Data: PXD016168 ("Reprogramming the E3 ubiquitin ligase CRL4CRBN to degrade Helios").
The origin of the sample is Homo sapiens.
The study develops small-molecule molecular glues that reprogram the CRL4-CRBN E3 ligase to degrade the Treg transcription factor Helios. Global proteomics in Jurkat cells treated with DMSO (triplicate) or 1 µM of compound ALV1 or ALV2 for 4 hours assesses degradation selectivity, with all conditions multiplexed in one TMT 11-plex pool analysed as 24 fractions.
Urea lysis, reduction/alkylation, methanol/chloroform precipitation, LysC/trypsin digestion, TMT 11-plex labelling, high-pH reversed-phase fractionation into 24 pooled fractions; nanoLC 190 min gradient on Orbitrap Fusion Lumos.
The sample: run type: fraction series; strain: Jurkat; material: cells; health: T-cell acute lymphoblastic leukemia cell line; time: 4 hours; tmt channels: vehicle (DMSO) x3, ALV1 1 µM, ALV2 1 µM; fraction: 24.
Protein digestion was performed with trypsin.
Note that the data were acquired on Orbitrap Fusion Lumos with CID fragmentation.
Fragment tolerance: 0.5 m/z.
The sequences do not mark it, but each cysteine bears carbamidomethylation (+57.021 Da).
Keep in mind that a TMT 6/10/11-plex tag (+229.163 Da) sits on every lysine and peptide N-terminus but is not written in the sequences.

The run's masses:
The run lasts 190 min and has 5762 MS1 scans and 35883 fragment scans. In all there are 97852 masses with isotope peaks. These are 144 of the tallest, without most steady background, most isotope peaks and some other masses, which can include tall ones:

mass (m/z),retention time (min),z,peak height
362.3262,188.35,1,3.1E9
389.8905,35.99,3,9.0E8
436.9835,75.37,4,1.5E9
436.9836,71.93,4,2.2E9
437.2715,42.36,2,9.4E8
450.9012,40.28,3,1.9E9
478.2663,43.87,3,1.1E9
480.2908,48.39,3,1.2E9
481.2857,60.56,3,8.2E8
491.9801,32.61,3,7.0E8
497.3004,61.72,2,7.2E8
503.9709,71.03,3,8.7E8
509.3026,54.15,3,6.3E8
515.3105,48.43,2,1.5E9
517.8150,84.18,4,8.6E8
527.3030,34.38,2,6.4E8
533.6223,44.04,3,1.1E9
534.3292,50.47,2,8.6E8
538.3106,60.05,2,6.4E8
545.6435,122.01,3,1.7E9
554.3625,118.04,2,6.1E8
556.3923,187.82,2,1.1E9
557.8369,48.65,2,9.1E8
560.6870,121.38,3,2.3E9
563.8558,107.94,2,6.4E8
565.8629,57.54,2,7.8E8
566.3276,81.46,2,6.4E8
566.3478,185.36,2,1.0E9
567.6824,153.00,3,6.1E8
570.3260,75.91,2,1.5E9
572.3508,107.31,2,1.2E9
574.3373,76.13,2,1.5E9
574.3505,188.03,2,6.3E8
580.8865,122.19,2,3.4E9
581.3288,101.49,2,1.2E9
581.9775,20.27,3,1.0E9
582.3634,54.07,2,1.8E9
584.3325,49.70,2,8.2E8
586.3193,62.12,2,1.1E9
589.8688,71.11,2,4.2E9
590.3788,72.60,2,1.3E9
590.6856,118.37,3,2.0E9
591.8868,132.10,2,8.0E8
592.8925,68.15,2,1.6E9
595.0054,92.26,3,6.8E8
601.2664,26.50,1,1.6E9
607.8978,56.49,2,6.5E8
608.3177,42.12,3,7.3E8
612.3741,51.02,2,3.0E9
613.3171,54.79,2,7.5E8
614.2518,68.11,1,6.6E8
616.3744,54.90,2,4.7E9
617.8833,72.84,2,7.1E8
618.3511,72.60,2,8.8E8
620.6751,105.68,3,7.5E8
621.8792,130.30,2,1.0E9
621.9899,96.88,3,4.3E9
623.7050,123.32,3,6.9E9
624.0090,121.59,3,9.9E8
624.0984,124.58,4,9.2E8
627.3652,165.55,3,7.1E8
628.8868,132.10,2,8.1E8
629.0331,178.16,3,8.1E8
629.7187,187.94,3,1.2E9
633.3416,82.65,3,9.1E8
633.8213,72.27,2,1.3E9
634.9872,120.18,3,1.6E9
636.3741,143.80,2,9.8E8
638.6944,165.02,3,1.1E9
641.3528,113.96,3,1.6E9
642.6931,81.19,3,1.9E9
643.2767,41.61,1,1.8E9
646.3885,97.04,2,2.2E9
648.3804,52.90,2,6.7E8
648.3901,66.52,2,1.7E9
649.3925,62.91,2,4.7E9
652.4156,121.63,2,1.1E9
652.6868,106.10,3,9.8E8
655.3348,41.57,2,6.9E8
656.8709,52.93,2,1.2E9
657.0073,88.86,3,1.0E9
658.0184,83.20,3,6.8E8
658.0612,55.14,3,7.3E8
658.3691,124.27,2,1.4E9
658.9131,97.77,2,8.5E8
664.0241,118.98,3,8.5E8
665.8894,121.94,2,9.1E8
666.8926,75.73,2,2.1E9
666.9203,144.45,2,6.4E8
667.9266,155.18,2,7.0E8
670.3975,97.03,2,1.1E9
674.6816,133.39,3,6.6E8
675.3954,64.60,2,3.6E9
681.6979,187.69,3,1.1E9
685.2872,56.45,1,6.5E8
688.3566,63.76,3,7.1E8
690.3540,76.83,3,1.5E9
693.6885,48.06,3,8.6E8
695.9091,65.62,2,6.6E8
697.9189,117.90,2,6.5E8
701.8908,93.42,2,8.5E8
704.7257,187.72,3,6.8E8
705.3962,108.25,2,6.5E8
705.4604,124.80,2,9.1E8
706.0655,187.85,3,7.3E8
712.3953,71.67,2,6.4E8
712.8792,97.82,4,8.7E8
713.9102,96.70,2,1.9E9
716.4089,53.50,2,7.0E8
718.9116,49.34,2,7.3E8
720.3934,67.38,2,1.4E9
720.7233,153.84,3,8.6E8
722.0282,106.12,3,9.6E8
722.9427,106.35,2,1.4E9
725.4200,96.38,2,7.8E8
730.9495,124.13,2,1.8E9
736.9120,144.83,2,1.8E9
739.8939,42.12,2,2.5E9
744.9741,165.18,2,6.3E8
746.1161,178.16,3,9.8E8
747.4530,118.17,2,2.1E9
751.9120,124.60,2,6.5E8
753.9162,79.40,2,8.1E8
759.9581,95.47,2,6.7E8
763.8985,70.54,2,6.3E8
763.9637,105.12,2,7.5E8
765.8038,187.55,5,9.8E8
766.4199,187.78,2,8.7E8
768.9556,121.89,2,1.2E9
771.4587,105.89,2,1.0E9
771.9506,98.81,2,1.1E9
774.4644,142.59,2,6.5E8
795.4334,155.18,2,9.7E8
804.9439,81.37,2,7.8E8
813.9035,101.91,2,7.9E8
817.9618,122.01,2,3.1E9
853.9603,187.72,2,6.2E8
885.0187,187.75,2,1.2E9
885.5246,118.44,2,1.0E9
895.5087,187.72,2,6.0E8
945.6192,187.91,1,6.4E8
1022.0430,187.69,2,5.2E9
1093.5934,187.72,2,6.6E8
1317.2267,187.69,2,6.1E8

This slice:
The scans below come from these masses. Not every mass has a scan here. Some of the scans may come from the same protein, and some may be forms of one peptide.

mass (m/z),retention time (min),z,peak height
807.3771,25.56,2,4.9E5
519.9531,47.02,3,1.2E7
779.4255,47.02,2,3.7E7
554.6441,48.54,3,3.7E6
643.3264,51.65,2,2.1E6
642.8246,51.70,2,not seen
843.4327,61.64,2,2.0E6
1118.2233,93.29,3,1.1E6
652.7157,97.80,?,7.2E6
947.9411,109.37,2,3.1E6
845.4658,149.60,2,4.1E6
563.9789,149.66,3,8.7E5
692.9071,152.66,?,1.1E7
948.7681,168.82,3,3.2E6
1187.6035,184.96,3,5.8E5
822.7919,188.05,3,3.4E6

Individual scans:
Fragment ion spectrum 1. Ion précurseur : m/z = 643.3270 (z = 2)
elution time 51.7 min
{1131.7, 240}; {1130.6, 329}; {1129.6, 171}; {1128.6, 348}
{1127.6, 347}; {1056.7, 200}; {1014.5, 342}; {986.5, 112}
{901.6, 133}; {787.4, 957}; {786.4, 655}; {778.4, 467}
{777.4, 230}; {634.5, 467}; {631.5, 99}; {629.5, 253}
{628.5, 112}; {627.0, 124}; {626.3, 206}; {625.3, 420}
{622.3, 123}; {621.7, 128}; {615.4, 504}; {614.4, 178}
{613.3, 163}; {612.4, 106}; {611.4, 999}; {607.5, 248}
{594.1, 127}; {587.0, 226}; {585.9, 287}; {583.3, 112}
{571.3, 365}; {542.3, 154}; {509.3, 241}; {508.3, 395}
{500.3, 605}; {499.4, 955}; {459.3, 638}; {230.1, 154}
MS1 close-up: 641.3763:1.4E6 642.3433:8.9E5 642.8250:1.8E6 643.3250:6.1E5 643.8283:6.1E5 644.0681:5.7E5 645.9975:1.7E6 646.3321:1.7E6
Peak identities:
y4 499.4
y5 614.4
y6 777.4
b2 508.3
b4 786.4
Putative peptide: YDYDNLPR picked at isotope +1 [0.45]
Protein: Polypeptide N-acetylgalactosaminyltransferase 12 (GALNT12, Q8IXK2), if the peptide is right

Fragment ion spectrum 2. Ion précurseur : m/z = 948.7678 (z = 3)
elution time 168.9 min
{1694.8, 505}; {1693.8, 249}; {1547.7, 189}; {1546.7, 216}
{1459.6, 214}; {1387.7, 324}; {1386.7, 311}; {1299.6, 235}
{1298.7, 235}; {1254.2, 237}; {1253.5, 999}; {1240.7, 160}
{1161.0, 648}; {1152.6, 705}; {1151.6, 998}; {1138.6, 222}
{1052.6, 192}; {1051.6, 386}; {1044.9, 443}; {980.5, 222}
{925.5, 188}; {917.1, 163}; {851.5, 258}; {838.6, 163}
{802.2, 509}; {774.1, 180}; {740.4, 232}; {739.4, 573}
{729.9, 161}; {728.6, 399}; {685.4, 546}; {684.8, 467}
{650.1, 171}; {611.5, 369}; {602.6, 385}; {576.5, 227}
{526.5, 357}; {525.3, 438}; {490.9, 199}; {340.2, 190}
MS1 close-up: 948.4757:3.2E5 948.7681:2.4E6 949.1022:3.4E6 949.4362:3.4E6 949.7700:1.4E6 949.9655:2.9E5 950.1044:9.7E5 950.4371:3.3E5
Peak identities:
y3 340.2
y6 525.3
y8 739.4
y10 925.5
y12 1151.6
y12^2 576.5
y13 1298.7
y13^2 650.1
y14^2 729.9
b5 851.5
b6 980.5
b6^2 490.9
b7 1051.6
b8 1138.6
b10 1386.7
b11 1546.7
b11^2 774.1
b12 1693.8
b18^2 1161.0
b21^2 1253.5
y9 or b12-H2O^2 838.6
y8 isotope 740.4
b7 isotope 1052.6
y12 isotope 1152.6
y13 isotope 1299.6
b10 isotope 1387.7
b11 isotope 1547.7
Putative peptide: ETYEVEASTFCFPESVDVGGASPH [0.99]
Protein: Cerebral cavernous malformations 2 protein (CCM2, Q9BSQ5)

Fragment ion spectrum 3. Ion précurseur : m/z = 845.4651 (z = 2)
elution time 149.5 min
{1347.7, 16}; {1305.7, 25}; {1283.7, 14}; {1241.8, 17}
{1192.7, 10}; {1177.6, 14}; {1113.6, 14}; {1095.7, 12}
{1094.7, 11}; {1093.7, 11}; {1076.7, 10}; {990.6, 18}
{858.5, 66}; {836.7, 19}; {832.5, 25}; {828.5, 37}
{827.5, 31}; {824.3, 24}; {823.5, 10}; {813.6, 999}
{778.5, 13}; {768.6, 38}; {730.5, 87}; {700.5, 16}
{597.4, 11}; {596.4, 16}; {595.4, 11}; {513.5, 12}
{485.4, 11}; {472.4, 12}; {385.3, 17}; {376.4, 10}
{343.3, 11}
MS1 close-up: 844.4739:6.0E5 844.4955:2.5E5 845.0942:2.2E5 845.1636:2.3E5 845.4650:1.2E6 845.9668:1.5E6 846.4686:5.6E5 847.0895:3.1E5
Peak identities:
y3 385.3
y7 858.5
b6 832.5
b9 1192.7
b10 1305.7
Putative peptide: LGIGM[Oxidation]DTCVIPLR [0.90]
Protein: Selenide, water dikinase 1 (SEPHS1, P49903)

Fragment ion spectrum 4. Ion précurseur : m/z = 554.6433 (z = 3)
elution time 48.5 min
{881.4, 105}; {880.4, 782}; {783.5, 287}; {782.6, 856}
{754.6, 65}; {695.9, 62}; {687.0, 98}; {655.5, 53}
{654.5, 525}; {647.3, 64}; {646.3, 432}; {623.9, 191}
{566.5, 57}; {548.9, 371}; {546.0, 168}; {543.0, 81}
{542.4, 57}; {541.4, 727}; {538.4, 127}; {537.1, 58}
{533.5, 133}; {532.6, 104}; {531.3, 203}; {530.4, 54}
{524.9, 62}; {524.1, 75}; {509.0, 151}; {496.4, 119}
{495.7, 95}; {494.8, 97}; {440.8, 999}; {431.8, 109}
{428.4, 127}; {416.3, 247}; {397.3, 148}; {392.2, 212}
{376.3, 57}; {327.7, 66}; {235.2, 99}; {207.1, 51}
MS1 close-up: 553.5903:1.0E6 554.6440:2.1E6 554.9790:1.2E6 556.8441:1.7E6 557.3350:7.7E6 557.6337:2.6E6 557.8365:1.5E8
Peak identities:
y4 416.3
y5 531.3
y6 646.3
y7^2 392.2
y8 880.4
y8^2 440.8
b2 428.4
b3 541.4
b4 654.5
b4^2 327.7
b5 782.6
b7^2 509.0
b8^2 566.5
b9^2 623.9
b11^2 695.9
b11-H2O^2 687.0
a5 754.6
prec-H2O^3 548.9
b3 isotope 542.4
y6 isotope 647.3
b4 isotope 655.5
y8 isotope 881.4
Putative peptide: VVIIQPHDDGSPR [0.99]
Protein: Signal-induced proliferation-associated 1-like protein 2 (SIPA1L2, Q9P2F8)

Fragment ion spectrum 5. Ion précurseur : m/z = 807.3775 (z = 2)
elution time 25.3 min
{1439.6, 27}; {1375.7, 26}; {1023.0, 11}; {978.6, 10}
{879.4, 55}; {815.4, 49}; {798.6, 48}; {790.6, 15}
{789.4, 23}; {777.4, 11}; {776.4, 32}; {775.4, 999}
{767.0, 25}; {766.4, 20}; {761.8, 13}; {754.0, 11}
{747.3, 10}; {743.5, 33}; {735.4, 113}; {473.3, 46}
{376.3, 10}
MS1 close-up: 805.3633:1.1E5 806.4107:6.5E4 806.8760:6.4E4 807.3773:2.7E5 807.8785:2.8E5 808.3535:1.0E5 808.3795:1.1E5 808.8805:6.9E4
Peak identities:
y6 735.4
b6 879.4
b7 978.6
b11 1439.6
prec-H2O^2 798.6
Putative peptide: SNSM[Oxidation]VDVCSVDR [0.90]
Protein: Guanine nucleotide-binding protein-like 3-like protein (GNL3L, Q9NVN8)

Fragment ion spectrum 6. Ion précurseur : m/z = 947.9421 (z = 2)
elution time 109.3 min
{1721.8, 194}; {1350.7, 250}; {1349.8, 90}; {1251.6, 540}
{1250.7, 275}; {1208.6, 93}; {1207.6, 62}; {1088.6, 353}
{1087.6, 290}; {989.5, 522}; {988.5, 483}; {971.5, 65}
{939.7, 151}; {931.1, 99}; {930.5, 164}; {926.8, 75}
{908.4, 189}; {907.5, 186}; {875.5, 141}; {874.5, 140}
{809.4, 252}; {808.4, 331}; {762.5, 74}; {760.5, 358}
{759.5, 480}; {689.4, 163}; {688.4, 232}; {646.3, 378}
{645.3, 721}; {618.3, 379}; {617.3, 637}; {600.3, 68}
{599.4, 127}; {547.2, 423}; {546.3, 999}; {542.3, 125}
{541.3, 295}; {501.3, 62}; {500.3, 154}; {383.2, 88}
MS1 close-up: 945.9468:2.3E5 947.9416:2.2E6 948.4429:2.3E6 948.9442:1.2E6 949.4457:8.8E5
Peak identities: none made
Putative peptide: none found

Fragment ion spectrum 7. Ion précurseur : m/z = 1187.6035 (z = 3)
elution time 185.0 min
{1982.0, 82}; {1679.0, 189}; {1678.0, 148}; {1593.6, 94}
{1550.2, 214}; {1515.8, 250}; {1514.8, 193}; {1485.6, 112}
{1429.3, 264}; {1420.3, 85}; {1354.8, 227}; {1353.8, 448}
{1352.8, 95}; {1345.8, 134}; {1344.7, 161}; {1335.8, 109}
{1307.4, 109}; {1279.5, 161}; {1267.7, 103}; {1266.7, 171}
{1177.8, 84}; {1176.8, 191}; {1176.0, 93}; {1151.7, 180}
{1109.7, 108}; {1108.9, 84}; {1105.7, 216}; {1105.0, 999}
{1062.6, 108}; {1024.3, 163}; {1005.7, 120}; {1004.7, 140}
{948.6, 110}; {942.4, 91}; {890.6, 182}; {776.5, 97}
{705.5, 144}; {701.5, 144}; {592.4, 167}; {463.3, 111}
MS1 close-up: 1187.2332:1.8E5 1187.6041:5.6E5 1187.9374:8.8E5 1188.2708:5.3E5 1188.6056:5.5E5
Peak identities:
y2 463.3
y3 592.4
y4 705.5
y5 776.5
y6 890.6
y7 1004.7
y8 1151.7
y9 1266.7
y10 1353.8
y15^2 942.4
y16^2 1024.3
y18^2 1108.9
y22^2 1307.4
b6 948.6
b7 1062.6
b8 1176.8
b10 1344.7
b11^2 701.5
b12 1514.8
b13 1678.0
b18^2 1105.0
b21^2 1279.5
b25^2 1485.6
b26^2 1550.2
b27^2 1593.6
y10-H2O 1335.8
b8 isotope 1177.8
y9 isotope 1267.7
b10 isotope 1345.8
y10 isotope 1354.8
b13 isotope 1679.0
Putative peptide: VITNQYNNPAGLYSSENISN[Deamidated]FNNALESK [0.70]; or VITNQYNNPAGLYSSEN[Deamidated]ISNFNNALESK [0.10]; or VITNQYNNPAGLYSSENISNFN[Deamidated]NALESK [0.05]; or VITNQYNN[Deamidated]PAGLYSSENISNFNNALESK [0.05]
These differ only in where the modification sits.
Protein: PDZ and LIM domain protein 1 (PDLIM1, O00151)

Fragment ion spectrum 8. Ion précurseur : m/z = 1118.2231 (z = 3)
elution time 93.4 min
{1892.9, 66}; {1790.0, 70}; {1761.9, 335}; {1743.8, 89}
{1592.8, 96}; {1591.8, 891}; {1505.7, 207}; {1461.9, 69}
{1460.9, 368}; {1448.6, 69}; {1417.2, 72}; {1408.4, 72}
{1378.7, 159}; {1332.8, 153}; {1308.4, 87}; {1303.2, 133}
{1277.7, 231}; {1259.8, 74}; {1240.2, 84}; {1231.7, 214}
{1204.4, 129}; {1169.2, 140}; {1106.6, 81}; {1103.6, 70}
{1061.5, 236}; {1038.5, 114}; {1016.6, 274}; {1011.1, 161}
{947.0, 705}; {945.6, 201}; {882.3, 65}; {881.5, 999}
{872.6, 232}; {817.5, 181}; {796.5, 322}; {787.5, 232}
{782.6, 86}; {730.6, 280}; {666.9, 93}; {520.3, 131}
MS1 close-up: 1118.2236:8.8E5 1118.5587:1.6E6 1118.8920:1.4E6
Peak identities:
y3 520.3
y5 730.6
y6 817.5
y8 1106.6
y10 1277.7
y11 1378.7
y13^2 782.6
y15 1761.9
y15^2 881.5
y16 1892.9
y16^2 947.0
y17^2 1011.1
y18^2 1061.5
y20^2 1169.2
y22^2 1240.2
y27^2 1448.6
y28^2 1505.7
b6 787.5
b8 945.6
b9 1016.6
b10 1103.6
b11 1231.7
b12 1332.8
b12^2 666.9
b13 1460.9
b14 1591.8
b14^2 796.5
b16 1790.0
b19^2 1038.5
b26^2 1417.2
y15-H2O^2 872.6
b24-H2O^2 1303.2
b26-H2O^2 1408.4
b22^2 or y21^2 1204.4
b13 isotope 1461.9
b14 isotope 1592.8
Putative peptide: NITTGASAASQTQMPTGQTGNCESPLGSK [0.99]
Protein: Signal-induced proliferation-associated 1-like protein 2 (SIPA1L2, Q9P2F8)

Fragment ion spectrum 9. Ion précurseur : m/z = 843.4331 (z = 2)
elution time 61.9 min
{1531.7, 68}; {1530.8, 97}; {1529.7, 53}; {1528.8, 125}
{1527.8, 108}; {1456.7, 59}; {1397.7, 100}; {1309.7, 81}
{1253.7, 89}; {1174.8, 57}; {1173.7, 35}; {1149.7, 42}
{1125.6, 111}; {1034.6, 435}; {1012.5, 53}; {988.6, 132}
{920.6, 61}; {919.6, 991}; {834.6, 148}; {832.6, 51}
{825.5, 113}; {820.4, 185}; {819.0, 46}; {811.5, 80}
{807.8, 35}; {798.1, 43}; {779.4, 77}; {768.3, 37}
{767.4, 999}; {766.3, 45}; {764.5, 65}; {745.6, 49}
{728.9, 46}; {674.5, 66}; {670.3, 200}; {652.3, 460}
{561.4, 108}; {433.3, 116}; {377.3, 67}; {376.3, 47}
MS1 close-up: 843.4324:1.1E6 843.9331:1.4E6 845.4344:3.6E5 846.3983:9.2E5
Peak identities:
y1 376.3
y2 433.3
y3 561.4
y4 674.5
y5 745.6
y6 832.6
y7 919.6
y8 1034.6
y9 1149.7
y10 1309.7
b1 377.3
b3 652.3
b4 767.4
b7 1012.5
b8 1125.6
b9 1253.7
prec-H2O^2 834.6
b4 isotope 768.3
y7 isotope 920.6
Putative peptide: FCDN[Deamidated]SSAIQGK [0.98]
Protein: Phosphoribosylformylglycinamidine synthase (PFAS, O15067)

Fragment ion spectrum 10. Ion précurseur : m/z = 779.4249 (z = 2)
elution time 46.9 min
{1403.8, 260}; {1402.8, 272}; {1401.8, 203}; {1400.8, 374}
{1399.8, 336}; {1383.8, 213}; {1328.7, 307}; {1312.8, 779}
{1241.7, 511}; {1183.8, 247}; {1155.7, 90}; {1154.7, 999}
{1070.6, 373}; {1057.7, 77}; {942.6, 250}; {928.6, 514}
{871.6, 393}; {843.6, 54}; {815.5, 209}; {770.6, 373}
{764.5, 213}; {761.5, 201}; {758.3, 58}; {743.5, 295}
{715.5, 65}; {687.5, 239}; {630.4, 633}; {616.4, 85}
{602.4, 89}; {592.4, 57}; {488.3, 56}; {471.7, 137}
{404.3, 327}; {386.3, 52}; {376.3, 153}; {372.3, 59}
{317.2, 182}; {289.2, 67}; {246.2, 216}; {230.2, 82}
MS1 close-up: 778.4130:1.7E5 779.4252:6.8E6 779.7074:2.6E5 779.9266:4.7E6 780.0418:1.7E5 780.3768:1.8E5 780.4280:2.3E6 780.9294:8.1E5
Peak identities:
y2 246.2
y4 488.3
y5 616.4
y6 687.5
y7 815.5
y8 928.6
y9 1057.7
y10 1154.7
y11 1241.7
b1 317.2
b2 404.3
b4 630.4
b5 743.5
b6 871.6
b7 942.6
b8 1070.6
b9 1183.8
b10 1312.8
b11 1383.8
b2-H2O 386.3
a1 289.2
a2 376.3
a4 602.4
a5 715.5
a6 843.6
prec-H2O^2 770.6
y10 isotope 1155.7
Putative peptide: SSPELQAQIEAR [0.99]
Protein: Phosphoribosylformylglycinamidine synthase (PFAS, O15067)

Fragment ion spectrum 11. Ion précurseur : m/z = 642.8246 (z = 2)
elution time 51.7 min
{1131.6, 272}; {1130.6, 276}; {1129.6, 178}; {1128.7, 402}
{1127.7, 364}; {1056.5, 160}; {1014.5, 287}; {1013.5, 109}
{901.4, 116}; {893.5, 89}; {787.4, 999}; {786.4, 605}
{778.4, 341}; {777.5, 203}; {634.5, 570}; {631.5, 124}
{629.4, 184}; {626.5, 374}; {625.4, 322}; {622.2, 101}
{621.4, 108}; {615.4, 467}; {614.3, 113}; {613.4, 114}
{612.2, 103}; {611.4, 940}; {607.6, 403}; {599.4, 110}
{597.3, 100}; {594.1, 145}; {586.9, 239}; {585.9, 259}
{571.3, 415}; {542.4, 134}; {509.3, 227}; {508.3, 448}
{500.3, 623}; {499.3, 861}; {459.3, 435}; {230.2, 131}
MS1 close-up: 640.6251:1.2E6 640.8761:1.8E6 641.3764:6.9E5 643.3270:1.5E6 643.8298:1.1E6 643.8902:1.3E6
Peak identities:
y4 499.3
y6 777.5
b2 508.3
b4 786.4
b6 1013.5
y5-NH3 597.3
Putative peptide: YDYDNLPR [0.99]
Protein: Polypeptide N-acetylgalactosaminyltransferase 12 (GALNT12, Q8IXK2)

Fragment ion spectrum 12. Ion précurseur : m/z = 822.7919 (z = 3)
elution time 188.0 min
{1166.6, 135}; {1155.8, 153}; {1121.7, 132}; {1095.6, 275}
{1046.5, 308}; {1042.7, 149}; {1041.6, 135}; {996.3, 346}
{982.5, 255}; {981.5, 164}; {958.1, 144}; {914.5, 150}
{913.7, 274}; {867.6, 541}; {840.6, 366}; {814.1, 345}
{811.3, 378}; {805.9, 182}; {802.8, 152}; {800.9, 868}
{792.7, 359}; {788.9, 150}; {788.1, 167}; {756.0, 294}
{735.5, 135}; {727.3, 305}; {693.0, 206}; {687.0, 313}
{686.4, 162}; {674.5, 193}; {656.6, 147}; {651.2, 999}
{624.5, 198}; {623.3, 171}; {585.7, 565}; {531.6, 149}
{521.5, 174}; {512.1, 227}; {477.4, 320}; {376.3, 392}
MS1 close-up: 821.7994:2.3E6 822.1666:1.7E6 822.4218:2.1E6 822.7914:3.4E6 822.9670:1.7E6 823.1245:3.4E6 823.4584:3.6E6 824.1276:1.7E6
Peak identities:
y1 376.3
y3 623.3
y5 867.6
y6 981.5
y7 1095.6
y8 1166.6
y12^2 792.7
b4 656.6
b10^2 651.2
b11^2 686.4
b13^2 800.9
b17^2 1046.5
b9-H2O^2 585.7
b15-H2O^2 913.7
Putative peptide: NAIQLLASFLANNPFSCK [0.90]
Protein: Condensin complex subunit 1 (NCAPD2, Q15021)

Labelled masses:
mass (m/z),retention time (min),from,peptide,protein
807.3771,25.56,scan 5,SNSM[Oxidation]VDVCSVDR,GNL3L
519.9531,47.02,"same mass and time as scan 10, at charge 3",SSPELQAQIEAR,PFAS
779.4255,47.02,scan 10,SSPELQAQIEAR,PFAS
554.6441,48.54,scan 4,VVIIQPHDDGSPR,SIPA1L2
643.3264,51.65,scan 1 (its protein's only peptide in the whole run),YDYDNLPR picked at isotope +1 (only a guess),"GALNT12, if the peptide is right (rests on one peptide)"
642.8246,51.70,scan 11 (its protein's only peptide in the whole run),YDYDNLPR,GALNT12 (rests on one peptide)
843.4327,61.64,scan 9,FCDN[Deamidated]SSAIQGK,PFAS
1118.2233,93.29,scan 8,NITTGASAASQTQMPTGQTGNCESPLGSK,SIPA1L2
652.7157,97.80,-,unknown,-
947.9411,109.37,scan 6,unknown,-
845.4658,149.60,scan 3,LGIGM[Oxidation]DTCVIPLR,SEPHS1
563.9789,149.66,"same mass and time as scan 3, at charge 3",LGIGM[Oxidation]DTCVIPLR,SEPHS1
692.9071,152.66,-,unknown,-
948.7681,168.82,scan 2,ETYEVEASTFCFPESVDVGGASPH,CCM2
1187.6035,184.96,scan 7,VITNQYNNPAGLYSSENISN[Deamidated]FNNALESK (site uncertain),PDLIM1
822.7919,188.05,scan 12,NAIQLLASFLANNPFSCK,NCAPD2

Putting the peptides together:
- Scans 4 and 8: 2 peptides of Signal-induced proliferation-associated 1-like protein 2 (SIPA1L2, Q9P2F8). These scans cover residues 356-384 and 1019-1031 of its 1722 residues.
- Scans 9 and 10: 2 peptides of Phosphoribosylformylglycinamidine synthase (PFAS, O15067). These scans cover residues 269-279 and 1241-1252 of its 1338 residues.